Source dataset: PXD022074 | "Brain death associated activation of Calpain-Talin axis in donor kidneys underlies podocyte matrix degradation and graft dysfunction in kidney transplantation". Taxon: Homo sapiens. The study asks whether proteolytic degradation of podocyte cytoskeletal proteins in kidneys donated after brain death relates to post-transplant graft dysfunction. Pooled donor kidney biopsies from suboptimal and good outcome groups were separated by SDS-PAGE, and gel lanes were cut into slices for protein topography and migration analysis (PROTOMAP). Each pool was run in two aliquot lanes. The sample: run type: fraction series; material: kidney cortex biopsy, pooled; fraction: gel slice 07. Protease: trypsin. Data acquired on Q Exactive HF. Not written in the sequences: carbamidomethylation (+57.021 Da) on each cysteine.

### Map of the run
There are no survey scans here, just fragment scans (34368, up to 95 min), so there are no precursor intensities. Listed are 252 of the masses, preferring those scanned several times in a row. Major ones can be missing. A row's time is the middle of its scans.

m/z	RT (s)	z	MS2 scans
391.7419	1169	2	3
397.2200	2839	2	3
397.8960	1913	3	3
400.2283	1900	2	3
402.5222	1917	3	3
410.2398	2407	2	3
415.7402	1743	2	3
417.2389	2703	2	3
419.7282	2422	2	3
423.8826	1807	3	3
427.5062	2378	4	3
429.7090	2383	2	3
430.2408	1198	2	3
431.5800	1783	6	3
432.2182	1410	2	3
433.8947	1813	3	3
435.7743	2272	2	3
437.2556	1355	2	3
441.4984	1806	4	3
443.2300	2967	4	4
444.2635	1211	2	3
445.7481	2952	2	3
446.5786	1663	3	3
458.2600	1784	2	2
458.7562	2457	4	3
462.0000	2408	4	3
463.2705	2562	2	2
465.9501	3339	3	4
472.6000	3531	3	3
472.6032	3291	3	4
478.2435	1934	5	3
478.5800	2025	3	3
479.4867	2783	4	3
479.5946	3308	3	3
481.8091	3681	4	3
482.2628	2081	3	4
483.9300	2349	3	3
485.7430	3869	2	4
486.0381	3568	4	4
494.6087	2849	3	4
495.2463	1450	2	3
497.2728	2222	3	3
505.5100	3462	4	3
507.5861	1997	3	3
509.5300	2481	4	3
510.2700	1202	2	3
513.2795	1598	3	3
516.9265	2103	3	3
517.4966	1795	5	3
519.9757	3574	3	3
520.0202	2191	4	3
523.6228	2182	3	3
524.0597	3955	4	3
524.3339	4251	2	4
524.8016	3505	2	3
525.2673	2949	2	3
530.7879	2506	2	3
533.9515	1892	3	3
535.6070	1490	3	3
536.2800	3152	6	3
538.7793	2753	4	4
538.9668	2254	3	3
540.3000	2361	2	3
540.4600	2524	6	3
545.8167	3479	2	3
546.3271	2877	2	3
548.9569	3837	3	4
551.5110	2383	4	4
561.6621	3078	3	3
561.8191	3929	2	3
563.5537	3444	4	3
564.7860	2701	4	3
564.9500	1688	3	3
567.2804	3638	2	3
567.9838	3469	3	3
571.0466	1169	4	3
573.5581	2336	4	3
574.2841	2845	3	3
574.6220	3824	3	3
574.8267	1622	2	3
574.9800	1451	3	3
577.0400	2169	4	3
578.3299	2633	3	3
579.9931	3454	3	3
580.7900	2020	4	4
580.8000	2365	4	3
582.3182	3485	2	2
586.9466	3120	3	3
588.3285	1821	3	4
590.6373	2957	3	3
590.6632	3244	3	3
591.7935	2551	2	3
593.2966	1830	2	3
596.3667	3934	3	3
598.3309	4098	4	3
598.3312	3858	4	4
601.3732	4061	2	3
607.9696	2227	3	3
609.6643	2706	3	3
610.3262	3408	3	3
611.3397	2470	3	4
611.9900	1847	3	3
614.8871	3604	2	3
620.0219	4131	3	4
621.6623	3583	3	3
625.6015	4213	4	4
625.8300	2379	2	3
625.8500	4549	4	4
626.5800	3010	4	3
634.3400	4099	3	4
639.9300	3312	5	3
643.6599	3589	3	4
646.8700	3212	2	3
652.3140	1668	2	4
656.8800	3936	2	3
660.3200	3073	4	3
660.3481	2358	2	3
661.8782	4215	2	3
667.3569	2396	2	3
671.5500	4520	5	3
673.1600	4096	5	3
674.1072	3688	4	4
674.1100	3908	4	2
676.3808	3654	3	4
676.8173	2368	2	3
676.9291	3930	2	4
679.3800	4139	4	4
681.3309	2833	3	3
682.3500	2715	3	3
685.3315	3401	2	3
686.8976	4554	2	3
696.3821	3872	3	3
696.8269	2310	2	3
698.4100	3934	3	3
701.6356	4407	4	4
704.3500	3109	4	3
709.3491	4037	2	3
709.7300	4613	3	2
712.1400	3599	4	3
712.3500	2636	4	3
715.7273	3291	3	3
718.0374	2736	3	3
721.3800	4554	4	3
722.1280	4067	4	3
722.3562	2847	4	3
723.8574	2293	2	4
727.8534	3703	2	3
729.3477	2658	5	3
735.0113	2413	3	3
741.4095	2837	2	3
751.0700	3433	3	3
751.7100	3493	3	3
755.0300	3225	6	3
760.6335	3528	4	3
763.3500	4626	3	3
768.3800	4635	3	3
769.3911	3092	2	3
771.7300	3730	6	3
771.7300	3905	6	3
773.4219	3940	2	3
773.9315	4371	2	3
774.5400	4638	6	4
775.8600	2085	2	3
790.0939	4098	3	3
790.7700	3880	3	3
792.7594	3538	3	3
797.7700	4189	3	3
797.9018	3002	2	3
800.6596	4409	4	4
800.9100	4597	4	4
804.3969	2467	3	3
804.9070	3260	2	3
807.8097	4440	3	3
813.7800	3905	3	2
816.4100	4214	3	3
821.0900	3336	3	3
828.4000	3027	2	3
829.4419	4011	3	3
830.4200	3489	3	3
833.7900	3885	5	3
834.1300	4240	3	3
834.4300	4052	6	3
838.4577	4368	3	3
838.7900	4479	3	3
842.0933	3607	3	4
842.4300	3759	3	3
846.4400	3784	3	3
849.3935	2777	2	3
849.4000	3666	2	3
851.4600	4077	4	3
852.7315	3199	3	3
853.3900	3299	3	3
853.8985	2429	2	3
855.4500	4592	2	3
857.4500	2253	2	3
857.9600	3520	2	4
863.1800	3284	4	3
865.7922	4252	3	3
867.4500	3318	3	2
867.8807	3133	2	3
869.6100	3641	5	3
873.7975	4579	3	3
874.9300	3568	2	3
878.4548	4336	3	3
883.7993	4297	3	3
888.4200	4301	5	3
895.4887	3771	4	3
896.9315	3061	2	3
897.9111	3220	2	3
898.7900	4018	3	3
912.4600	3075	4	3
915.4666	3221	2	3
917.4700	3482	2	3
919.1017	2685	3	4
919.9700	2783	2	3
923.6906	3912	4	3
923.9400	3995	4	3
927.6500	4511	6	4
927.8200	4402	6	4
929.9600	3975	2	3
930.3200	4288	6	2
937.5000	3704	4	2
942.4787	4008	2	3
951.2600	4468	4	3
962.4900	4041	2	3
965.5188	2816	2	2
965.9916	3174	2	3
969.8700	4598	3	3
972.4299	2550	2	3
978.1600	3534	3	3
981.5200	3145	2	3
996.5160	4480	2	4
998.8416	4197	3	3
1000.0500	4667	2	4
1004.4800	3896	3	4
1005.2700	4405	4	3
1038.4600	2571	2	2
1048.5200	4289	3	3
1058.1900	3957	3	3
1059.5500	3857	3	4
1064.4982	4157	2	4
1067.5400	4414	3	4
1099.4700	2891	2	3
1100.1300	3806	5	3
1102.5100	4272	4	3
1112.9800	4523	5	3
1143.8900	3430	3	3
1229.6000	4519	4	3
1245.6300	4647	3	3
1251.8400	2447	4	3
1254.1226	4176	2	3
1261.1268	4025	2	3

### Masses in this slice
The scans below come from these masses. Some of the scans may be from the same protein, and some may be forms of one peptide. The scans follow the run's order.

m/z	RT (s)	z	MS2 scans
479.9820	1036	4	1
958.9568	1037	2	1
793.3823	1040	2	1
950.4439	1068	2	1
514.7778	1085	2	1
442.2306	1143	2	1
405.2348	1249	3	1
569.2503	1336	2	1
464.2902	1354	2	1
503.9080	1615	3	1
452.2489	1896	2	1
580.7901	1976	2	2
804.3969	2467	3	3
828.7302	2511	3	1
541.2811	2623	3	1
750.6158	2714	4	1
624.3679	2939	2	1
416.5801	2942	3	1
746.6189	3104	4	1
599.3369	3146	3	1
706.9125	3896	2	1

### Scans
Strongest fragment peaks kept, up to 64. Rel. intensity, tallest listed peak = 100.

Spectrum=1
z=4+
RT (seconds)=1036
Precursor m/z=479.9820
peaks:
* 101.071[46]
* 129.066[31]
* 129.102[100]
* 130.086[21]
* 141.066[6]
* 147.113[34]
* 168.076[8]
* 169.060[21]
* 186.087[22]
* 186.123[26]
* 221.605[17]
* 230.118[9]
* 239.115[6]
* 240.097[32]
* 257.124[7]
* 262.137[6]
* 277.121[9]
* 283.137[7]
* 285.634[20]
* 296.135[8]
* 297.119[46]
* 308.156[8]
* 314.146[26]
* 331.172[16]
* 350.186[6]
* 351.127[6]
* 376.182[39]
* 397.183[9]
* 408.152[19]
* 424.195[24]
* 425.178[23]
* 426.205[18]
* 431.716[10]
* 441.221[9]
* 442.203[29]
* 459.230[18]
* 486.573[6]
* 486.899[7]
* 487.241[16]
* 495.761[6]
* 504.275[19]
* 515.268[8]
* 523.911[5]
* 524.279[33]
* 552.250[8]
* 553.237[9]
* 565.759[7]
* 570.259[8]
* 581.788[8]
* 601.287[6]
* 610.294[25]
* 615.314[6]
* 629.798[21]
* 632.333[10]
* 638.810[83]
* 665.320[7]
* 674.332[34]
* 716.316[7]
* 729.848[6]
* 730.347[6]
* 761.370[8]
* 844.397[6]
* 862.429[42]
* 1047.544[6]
Ranked matches:
1. QGQQQAGGDGKTEQKGGDK 0.99
Peak labels: {"147.11": "y1", "262.14": "y2", "376.18": "y4", "504.28": "y5", "632.33": "y6", "761.37": "y7", "862.43": "y8", "431.72": "y8++", "495.76": "y9++", "1047.54": "y10", "524.28": "y10++", "581.79": "y11++", "610.29": "y12++", "638.81": "y13++", "426.21": "y13+++", "674.33": "y14++", "186.09": "b2", "314.15": "b3", "442.20": "b4", "570.26": "b5", "129.10": "y1-H2O", "130.09": "y1-NH3", "615.31": "y6-NH3", "308.16": "y6-NH3++", "515.27": "y10-H2O++", "601.29": "y12-H2O++", "629.80": "y13-H2O++", "665.32": "y14-H2O++", "729.85": "y15-NH3++", "168.08": "b2-H2O", "169.06": "b2-NH3", "296.14": "b3-H2O", "297.12": "b3-NH3", "424.20": "b4-H2O", "425.18": "b4-NH3", "552.25": "b5-H2O", "553.24": "b5-NH3", "101.07": "a1", "129.07": "internal-AG", "186.12": "internal-GK", "257.12": "internal-QQ", "730.35": "y15-NH3++ iso1"}

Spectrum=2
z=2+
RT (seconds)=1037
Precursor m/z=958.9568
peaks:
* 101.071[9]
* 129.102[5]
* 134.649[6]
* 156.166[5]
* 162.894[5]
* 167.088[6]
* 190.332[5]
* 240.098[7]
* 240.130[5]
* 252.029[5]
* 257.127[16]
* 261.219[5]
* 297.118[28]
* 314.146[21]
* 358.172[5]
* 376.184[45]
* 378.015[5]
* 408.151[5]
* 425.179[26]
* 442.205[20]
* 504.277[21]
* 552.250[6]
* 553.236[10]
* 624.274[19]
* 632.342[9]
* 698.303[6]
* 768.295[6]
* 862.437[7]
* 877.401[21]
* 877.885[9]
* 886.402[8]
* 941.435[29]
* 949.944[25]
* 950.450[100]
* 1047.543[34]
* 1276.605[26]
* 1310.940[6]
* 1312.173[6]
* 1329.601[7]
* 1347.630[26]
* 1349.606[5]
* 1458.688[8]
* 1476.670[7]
The same neutral mass as scan 1, in a different charge state and at about the same time. The peaks in common include that scan's b3, b4, y4, y5, y6, y8 and y10.
Ranked matches:
1. QGQQQAGGDGKTEQKGGDK 0.99
Peak labels: {"376.18": "y4", "504.28": "y5", "632.34": "y6", "862.44": "y8", "1047.54": "y10", "1276.61": "y13", "1347.63": "y14", "314.15": "b3", "442.21": "b4", "129.10": "y1-H2O", "358.17": "y4-H2O", "1458.69": "y15-NH3", "886.40": "y18-NH3++", "297.12": "b3-NH3", "425.18": "b4-NH3", "552.25": "b5-H2O", "553.24": "b5-NH3", "624.27": "b6-NH3", "698.30": "b14-H2O++", "877.40": "b18-NH3++", "101.07": "a1", "949.94": "prec-H2O++", "950.45": "prec-NH3++", "257.13": "internal-QQ"}

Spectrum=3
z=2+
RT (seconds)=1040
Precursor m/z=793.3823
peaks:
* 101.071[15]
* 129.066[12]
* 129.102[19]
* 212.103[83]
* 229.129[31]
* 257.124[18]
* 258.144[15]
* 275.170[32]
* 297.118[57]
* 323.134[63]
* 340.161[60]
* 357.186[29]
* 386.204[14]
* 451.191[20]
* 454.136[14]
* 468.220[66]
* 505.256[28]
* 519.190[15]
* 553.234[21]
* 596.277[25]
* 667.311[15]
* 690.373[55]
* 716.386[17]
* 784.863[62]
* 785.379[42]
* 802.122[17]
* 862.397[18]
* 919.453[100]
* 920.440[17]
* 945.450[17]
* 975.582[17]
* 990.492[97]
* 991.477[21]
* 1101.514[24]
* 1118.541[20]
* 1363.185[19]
Ranked matches:
1. (+26)-QGQQQAGGDGKTEQK 0.90
Peak labels: {"275.17": "y2", "505.26": "y4", "690.37": "y6", "919.45": "y9", "990.49": "y10", "1118.54": "y11", "212.10": "b2", "340.16": "b3", "468.22": "b4", "596.28": "b5", "667.31": "b6", "129.10": "y1-H2O", "258.14": "y2-NH3", "386.20": "y3-H2O", "1101.51": "y11-NH3", "323.13": "b3-NH3", "451.19": "b4-NH3", "784.86": "prec-NH3++", "129.07": "internal-AG", "229.13": "internal-QQ-CO", "257.12": "internal-QQ", "101.07": "immonium Q"}

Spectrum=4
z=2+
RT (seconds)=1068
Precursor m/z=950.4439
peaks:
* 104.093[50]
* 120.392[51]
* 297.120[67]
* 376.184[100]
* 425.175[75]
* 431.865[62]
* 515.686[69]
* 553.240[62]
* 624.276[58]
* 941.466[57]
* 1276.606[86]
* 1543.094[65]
Relative to scan 1, the neutral mass is about 17.03 Da lighter. The peaks in common include that scan's y4. Shifted by that mass: scan 1's b3 to 297.12, b4 to 425.18, b5 to 553.24.
Ranked matches:
1. (pyro)-QGQQQAGGDGKTEQKGGDK 0.90
Peak labels: {"376.18": "y4", "1276.61": "y13", "297.12": "b3", "425.18": "b4", "553.24": "b5", "624.28": "b6"}

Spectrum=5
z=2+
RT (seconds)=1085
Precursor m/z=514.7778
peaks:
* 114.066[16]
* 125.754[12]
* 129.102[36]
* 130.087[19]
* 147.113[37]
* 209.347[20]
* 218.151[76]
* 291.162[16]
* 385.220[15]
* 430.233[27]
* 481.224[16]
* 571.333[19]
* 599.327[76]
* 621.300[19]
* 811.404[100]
Ranked matches:
1. RAAATQPDAK 0.90
Peak labels: {"147.11": "y1", "218.15": "y2", "430.23": "y4", "599.33": "b6", "811.40": "b8", "129.10": "y1-H2O", "130.09": "y1-NH3", "291.16": "b6-H2O++", "571.33": "a6"}

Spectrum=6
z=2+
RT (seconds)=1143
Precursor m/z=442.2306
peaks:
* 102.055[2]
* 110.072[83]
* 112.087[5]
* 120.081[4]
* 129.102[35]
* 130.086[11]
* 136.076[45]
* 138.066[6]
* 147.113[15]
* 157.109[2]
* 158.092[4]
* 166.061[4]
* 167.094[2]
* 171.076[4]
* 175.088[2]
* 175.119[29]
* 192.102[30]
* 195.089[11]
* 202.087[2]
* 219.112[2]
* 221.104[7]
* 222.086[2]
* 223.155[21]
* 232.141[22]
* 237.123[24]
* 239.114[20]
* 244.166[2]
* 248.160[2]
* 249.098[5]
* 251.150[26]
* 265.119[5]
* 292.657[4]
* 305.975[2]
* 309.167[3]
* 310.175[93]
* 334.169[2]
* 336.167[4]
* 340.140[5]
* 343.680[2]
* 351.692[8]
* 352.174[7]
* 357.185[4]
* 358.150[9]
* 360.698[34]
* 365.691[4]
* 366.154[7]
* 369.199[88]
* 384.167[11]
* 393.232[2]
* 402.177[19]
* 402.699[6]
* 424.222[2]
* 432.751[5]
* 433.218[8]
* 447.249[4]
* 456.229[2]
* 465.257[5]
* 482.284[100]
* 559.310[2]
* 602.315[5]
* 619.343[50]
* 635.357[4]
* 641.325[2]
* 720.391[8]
Ranked matches:
1. YTHLHGR 0.99
Peak labels: {"175.12": "y1", "232.14": "y2", "369.20": "y3", "482.28": "y4", "619.34": "y5", "310.18": "y5++", "720.39": "y6", "360.70": "y6++", "265.12": "b2", "402.18": "b3", "157.11": "y1-H2O", "158.09": "y1-NH3", "352.17": "y3-NH3", "465.26": "y4-NH3", "602.32": "y5-NH3", "351.69": "y6-H2O++", "384.17": "b3-H2O", "237.12": "a2", "167.09": "internal-HG-CO", "195.09": "internal-HG", "221.10": "internal-TH-H2O", "223.16": "internal-HL-CO", "239.11": "internal-TH", "251.15": "internal-HL", "110.07": "immonium H", "112.09": "immonium R-NH3", "136.08": "immonium Y"}

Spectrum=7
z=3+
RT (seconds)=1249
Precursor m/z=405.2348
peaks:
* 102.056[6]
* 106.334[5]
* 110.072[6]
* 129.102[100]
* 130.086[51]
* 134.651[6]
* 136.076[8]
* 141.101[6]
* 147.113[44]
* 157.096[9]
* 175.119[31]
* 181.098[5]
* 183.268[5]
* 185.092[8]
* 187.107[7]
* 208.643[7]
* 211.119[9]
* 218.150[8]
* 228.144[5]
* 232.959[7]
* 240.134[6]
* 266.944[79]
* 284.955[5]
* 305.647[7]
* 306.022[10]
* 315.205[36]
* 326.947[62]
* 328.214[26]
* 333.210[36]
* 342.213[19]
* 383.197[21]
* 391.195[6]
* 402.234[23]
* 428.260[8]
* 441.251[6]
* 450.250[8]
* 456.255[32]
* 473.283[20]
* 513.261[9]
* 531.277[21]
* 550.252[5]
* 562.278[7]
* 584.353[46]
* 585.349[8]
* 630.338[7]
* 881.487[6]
Ranked matches:
1. ARVEKVESPAK 0.99
Peak labels: {"147.11": "y1", "218.15": "y2", "315.21": "y3", "402.23": "y4", "531.28": "y5", "630.34": "y6", "228.14": "b2", "456.26": "b4", "584.35": "b5", "342.21": "b6++", "450.25": "b8++", "129.10": "y1-H2O", "130.09": "y1-NH3", "513.26": "y5-H2O", "211.12": "b2-NH3", "333.21": "b6-H2O++", "881.49": "b8-H2O", "441.25": "b8-H2O++", "428.26": "a4", "157.10": "internal-SP-CO", "185.09": "internal-SP", "102.06": "immonium E"}

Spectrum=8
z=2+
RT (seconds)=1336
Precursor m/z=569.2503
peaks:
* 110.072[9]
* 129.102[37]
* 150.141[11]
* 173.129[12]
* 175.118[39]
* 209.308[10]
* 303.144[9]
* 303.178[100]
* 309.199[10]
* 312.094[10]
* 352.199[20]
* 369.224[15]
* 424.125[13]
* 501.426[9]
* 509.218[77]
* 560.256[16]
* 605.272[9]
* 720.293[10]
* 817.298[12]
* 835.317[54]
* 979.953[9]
Ranked matches:
1. (ac)-YRQDDDQR 0.35
Peak labels: {"175.12": "y1", "303.18": "y2", "605.27": "b4", "720.29": "b5", "835.32": "b6", "817.30": "b6-H2O"}

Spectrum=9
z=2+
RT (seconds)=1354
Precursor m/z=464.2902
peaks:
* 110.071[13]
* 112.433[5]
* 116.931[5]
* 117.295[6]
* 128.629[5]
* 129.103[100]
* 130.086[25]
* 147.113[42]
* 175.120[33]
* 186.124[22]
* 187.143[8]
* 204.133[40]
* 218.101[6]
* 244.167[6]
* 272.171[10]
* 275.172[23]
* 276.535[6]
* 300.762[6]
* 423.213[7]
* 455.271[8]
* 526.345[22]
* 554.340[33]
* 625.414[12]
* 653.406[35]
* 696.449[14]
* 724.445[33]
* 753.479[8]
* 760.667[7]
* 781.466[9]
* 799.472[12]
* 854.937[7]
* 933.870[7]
Ranked matches:
1. ARVQVVAGK 0.99
Peak labels: {"147.11": "y1", "204.13": "y2", "275.17": "y3", "455.27": "b4", "554.34": "b5", "653.41": "b6", "724.45": "b7", "781.47": "b8", "129.10": "y1-H2O", "130.09": "y1-NH3", "186.12": "y2-H2O", "526.35": "a5", "625.41": "a6", "696.45": "a7"}

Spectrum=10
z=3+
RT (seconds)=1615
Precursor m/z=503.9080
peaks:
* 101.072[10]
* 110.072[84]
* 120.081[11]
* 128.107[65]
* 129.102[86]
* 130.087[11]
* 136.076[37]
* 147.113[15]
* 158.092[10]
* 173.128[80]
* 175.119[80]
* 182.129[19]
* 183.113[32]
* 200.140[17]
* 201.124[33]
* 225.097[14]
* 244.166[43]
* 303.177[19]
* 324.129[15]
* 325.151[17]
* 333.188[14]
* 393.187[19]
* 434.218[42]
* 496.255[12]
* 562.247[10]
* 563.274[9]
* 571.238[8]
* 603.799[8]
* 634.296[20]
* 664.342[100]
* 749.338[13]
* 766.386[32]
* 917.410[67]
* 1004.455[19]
Ranked matches:
1. VTPAHSPADAEMGAR 0.99
Peak labels: {"175.12": "y1", "303.18": "y3", "434.22": "y4", "634.30": "y6", "749.34": "y7", "917.41": "y9", "1004.46": "y10", "201.12": "b2", "158.09": "y1-NH3", "562.25": "y11-H2O++", "183.11": "b2-H2O", "173.13": "a2", "225.10": "internal-HS", "393.19": "internal-PAHS", "110.07": "immonium H"}

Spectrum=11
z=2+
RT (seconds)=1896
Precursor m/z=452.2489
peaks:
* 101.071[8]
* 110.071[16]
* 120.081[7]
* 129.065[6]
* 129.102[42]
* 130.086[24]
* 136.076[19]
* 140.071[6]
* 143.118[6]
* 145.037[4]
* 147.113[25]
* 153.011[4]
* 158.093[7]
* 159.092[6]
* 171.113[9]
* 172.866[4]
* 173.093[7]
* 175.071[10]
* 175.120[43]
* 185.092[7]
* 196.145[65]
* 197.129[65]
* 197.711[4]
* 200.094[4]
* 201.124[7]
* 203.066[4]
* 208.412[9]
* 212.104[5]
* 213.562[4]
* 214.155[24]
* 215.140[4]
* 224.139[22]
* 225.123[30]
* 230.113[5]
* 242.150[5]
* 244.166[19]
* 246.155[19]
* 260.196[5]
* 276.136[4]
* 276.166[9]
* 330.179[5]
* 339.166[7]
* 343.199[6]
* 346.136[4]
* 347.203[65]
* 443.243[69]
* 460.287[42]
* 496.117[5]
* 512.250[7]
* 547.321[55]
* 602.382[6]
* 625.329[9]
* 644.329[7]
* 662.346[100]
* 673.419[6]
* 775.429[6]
Ranked matches:
1. QLDSLTAR 0.99
Peak labels: {"175.12": "y1", "246.16": "y2", "347.20": "y3", "460.29": "y4", "547.32": "y5", "662.35": "y6", "775.43": "y7", "242.15": "b2", "158.09": "y1-NH3", "330.18": "y3-NH3", "644.33": "y6-H2O", "224.14": "b2-H2O", "225.12": "b2-NH3", "339.17": "b3-H2O", "101.07": "a1", "214.16": "a2", "443.24": "prec-H2O++", "173.09": "internal-TA", "175.07": "internal-DS-CO", "197.13": "internal-LT-H2O", "201.12": "internal-SL", "203.07": "internal-DS", "215.14": "internal-LT"}

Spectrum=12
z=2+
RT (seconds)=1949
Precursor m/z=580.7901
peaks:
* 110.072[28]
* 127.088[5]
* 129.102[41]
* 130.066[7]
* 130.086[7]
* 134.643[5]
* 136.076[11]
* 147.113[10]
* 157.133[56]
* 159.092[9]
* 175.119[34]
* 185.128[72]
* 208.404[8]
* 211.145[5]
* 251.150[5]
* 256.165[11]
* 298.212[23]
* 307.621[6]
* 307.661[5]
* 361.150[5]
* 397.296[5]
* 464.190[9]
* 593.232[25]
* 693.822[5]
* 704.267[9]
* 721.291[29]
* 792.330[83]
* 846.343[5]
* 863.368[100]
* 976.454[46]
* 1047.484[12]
Ranked matches:
1. LALAAQECER 0.99
Peak labels: {"175.12": "y1", "464.19": "y3", "593.23": "y4", "721.29": "y5", "361.15": "y5++", "792.33": "y6", "863.37": "y7", "976.45": "y8", "1047.48": "y9", "185.13": "b2", "298.21": "b3", "704.27": "y5-NH3", "846.34": "y7-NH3", "157.13": "a2", "256.17": "internal-ALA"}

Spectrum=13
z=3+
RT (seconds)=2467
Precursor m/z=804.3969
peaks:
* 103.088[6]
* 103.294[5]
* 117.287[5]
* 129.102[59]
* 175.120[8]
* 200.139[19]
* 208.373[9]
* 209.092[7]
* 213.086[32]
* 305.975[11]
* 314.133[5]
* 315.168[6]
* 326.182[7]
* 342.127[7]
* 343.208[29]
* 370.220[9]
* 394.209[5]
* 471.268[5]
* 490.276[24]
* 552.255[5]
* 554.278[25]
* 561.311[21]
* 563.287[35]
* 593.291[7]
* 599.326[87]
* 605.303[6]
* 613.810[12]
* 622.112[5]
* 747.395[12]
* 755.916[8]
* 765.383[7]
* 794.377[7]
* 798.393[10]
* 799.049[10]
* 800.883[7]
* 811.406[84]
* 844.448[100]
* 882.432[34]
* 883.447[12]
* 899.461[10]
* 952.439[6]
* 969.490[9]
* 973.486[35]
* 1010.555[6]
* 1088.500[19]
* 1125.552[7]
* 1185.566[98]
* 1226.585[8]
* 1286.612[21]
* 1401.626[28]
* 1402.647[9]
Ranked matches:
1. RAAATQPDAKDTPDEPWAFPAR 0.99
Peak labels: {"175.12": "y1", "343.21": "y3", "490.28": "y4", "561.31": "y5", "747.40": "y6", "844.45": "y7", "973.49": "y8", "1088.50": "y9", "1185.57": "y10", "593.29": "y10++", "1286.61": "y11", "1401.63": "y12", "765.38": "y13++", "800.88": "y14++", "370.22": "b4", "471.27": "b5", "599.33": "b6", "811.41": "b8", "882.43": "b9", "1010.56": "b10", "1125.55": "b11", "563.29": "b11++", "613.81": "b12++", "326.18": "y3-NH3", "794.38": "b8-NH3", "554.28": "b11-H2O++", "605.30": "b12-NH3++", "952.44": "b18-H2O++", "798.39": "prec-H2O+++", "200.14": "internal-AK", "213.09": "internal-PD", "314.13": "internal-DTP", "315.17": "internal-DAK", "342.13": "internal-PDE"}

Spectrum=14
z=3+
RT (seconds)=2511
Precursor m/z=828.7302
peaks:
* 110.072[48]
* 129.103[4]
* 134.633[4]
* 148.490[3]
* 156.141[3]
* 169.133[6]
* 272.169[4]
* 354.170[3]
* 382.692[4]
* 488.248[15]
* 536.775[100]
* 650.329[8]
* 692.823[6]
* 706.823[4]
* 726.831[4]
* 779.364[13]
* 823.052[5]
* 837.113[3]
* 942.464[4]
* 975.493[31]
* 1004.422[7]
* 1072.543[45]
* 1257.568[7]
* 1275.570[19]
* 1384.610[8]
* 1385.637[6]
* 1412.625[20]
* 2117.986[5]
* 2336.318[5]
Ranked matches:
1. LMENMRNDIASHPPVEGSYAPR 0.90
Peak labels: {"272.17": "y2", "650.33": "y6", "779.36": "y7", "975.49": "y9", "488.25": "y9++", "1072.54": "y10", "536.78": "y10++", "1004.42": "b8", "1275.57": "b11", "1412.63": "b12", "706.82": "b12++", "1257.57": "b11-H2O", "823.05": "prec-NH3+++", "110.07": "immonium H"}

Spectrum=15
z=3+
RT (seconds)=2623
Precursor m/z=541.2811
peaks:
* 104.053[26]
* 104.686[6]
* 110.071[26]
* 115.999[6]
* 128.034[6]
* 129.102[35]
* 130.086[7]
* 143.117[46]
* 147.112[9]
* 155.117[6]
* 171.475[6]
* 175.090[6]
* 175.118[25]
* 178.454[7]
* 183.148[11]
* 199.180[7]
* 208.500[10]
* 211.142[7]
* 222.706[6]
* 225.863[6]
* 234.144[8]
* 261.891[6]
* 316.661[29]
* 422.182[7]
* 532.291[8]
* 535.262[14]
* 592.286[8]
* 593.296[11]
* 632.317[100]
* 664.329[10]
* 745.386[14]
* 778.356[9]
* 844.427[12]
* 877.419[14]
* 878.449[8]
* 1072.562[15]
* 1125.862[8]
Ranked matches:
1. GLQNHPMVLPICSR 0.99
Peak labels: {"175.12": "y1", "422.18": "y3", "535.26": "y4", "632.32": "y5", "316.66": "y5++", "1072.56": "y9", "778.36": "b7", "877.42": "b8", "143.12": "a2", "183.15": "internal-LP-CO", "211.14": "internal-LP", "104.05": "immonium M", "110.07": "immonium H"}

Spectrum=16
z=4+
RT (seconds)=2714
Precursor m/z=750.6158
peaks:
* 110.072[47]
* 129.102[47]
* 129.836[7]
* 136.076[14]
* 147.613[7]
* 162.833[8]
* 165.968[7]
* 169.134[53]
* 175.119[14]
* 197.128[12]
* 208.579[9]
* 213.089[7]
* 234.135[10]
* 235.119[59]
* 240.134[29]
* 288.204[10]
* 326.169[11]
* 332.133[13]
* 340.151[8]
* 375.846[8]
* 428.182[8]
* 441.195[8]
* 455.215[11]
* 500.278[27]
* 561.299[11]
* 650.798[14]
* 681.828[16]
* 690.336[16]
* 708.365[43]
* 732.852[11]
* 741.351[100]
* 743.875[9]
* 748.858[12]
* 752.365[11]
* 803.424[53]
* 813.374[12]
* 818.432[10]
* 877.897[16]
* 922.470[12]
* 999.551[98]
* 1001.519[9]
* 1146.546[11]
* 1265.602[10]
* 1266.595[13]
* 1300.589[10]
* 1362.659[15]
Ranked matches:
1. EKVWAHYEEQPVEEVM(ox)PVLEEKER 0.90
Peak labels: {"175.12": "y1", "561.30": "y4", "690.34": "y5", "803.42": "y6", "999.55": "y8", "500.28": "y8++", "752.37": "y12++", "1300.59": "b10", "650.80": "b10++", "748.86": "b12++", "813.37": "b13++", "877.90": "b14++", "1362.66": "y22-H2O++", "240.13": "b2-H2O", "1146.55": "b19-H2O++", "169.13": "internal-PV-CO", "197.13": "internal-PV", "326.17": "internal-PVE", "110.07": "immonium H", "136.08": "immonium Y"}

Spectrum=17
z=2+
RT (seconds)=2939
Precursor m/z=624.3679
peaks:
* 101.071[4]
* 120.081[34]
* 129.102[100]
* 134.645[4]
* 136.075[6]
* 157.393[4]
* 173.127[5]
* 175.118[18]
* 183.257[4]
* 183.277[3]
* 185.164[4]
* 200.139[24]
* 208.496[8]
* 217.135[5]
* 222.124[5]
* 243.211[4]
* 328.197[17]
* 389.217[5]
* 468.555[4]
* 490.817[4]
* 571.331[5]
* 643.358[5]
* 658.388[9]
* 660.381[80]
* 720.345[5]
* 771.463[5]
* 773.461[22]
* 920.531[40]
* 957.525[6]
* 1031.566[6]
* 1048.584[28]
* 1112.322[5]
Ranked matches:
1. AKQFLPFLQR 0.99
Peak labels: {"175.12": "y1", "660.38": "y5", "773.46": "y6", "920.53": "y7", "1048.58": "y8", "200.14": "b2", "328.20": "b3", "643.36": "y5-NH3", "1031.57": "y8-NH3", "389.22": "internal-QFL", "101.07": "immonium Q", "120.08": "immonium F"}

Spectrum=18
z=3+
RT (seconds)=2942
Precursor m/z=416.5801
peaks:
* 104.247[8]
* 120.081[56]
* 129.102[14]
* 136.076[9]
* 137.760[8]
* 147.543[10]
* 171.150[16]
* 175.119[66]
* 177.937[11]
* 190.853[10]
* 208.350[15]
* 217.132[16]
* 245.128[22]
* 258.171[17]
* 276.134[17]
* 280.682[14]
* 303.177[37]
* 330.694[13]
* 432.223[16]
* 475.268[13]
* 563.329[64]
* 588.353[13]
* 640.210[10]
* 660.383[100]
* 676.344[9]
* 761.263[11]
Ranked matches:
1. AKQFLPFLQR 0.99
Peak labels: {"175.12": "y1", "303.18": "y2", "563.33": "y4", "660.38": "y5", "330.69": "y5++", "475.27": "b4", "588.35": "b5", "217.13": "internal-PF-CO", "245.13": "internal-PF", "276.13": "internal-QF", "120.08": "immonium F"}

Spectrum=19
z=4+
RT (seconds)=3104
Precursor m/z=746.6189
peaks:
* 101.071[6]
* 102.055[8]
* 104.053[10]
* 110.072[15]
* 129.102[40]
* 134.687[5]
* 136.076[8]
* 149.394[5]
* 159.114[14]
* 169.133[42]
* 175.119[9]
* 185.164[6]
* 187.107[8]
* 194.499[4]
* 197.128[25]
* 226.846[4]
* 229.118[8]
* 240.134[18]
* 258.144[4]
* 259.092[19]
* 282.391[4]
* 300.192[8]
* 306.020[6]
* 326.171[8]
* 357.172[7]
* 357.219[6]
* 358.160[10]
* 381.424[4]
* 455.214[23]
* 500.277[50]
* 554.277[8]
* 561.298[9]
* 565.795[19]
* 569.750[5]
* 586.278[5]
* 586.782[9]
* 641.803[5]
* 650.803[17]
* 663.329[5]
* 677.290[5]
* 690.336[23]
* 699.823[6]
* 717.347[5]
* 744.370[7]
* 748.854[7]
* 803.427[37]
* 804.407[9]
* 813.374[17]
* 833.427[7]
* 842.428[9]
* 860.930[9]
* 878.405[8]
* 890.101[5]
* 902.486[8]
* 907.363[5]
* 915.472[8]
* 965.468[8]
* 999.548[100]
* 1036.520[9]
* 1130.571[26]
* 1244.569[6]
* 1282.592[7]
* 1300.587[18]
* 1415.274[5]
Against scan 16, this peptide measures about 15.99 Da lighter. Shared peaks include that scan's b12++, b13++, y1, y4, y5, y6, y8 and y8++. Shifted by that mass, divided by the ion's charge: scan 16's y12++ to 744.37.
Ranked matches:
1. EKVWAHYEEQPVEEVMPVLEEKER 0.99
Peak labels: {"175.12": "y1", "561.30": "y4", "690.34": "y5", "803.43": "y6", "902.49": "y7", "999.55": "y8", "500.28": "y8++", "1130.57": "y9", "565.80": "y9++", "744.37": "y12++", "842.43": "y14++", "258.14": "b2", "357.22": "b3", "586.78": "b9++", "1300.59": "b10", "650.80": "b10++", "748.85": "b12++", "813.37": "b13++", "833.43": "y14-H2O++", "240.13": "b2-H2O", "1282.59": "b10-H2O", "641.80": "b10-H2O++", "102.06": "a1", "169.13": "internal-PV-CO", "197.13": "internal-PV", "229.12": "internal-VE", "259.09": "internal-EE", "326.17": "internal-PVE", "358.16": "internal-VEE", "455.21": "internal-PVEE", "554.28": "internal-PVEEV", "101.07": "immonium Q", "104.05": "immonium M", "110.07": "immonium H", "136.08": "immonium Y"}

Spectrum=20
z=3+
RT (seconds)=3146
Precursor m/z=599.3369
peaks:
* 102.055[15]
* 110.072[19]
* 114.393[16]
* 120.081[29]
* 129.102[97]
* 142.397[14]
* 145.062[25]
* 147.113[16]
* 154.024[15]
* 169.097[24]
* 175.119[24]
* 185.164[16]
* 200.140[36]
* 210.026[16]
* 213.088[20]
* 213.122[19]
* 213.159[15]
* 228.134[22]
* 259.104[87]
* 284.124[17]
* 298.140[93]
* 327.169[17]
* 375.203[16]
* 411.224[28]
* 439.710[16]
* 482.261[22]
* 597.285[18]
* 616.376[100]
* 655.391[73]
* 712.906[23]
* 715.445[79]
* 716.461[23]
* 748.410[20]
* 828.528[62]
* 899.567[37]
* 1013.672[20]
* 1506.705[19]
Ranked matches:
1. SGNLDPAELAIVAAAQKK 0.99
Peak labels: {"147.11": "y1", "616.38": "y6", "715.45": "y7", "828.53": "y8", "899.57": "y9", "655.39": "y13++", "712.91": "y14++", "145.06": "b2", "259.10": "b3", "129.10": "y1-H2O", "169.10": "internal-PA", "185.16": "internal-IV-CO", "200.14": "internal-NL-CO", "213.09": "internal-DP", "213.16": "internal-IV", "228.13": "internal-NL", "284.12": "internal-DPA", "298.14": "internal-PAE", "411.22": "internal-PAEL", "482.26": "internal-PAELA", "102.06": "immonium E"}

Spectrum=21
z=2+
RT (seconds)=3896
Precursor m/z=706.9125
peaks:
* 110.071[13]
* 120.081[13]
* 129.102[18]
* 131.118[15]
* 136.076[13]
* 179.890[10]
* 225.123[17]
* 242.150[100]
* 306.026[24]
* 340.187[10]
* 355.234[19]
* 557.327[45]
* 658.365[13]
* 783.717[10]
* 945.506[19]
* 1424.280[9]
Ranked matches:
1. LQLLTWTPLEAK 0.90
Peak labels: {"557.33": "y5", "945.51": "y8", "242.15": "b2", "355.23": "b3", "129.10": "y1-H2O", "225.12": "b2-NH3", "340.19": "internal-PLE"}

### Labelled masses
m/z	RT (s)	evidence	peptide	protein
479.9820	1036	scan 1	QGQQQAGGDGKTEQKGGDK	a variant or close relative of HNRNPU
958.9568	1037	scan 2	QGQQQAGGDGKTEQKGGDK	a variant or close relative of HNRNPU
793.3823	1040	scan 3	(+26)-QGQQQAGGDGKTEQK	a variant or close relative of HNRNPU
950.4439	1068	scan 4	(pyro)-QGQQQAGGDGKTEQKGGDK	a variant or close relative of HNRNPU
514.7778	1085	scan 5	RAAATQPDAK	SND1
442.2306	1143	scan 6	YTHLHGR	VARS2
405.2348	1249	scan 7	ARVEKVESPAK	SND1
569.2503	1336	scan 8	(ac)-YRQDDDQR (only a guess)	SND1, if the peptide is right
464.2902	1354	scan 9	ARVQVVAGK	KNG1
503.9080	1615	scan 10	VTPAHSPADAEMGAR	VARS2
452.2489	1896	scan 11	QLDSLTAR	VARS2
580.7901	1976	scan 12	LALAAQECER	VARS2
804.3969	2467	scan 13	RAAATQPDAKDTPDEPWAFPAR	SND1
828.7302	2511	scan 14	LMENMRNDIASHPPVEGSYAPR	SND1
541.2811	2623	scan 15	GLQNHPMVLPICSR	VARS2
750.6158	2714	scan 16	EKVWAHYEEQPVEEVM(ox)PVLEEKER	SND1
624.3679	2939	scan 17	AKQFLPFLQR	SND1
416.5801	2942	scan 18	AKQFLPFLQR	SND1
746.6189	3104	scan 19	EKVWAHYEEQPVEEVMPVLEEKER	SND1
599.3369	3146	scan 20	SGNLDPAELAIVAAAQKK	VARS2
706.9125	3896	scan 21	LQLLTWTPLEAK	PAXBP1

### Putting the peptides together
- Scans 1, 2, 3 and 4: 2 peptides of Heterogeneous nuclear ribonucleoprotein U (HNRNPU, Q00839) or of its close relatives.
- Scans 5, 7, 13, 14, 16, 17, 18 and 19: 6 peptides of Staphylococcal nuclease domain-containing protein 1 (SND1, Q7KZF4). These scans cover residues 62-83, 514-523, 655-678, 710-731 and 748-758 of its 910 residues. Scan 8 may belong here too.
- Scans 6, 10, 11, 12, 15 and 20: 6 peptides of Valine--tRNA ligase, mitochondrial (VARS2, Q5ST30). These scans cover residues 357-363, 393-407, 454-467, 687-704, 786-795 and 1009-1016 of its 1063 residues.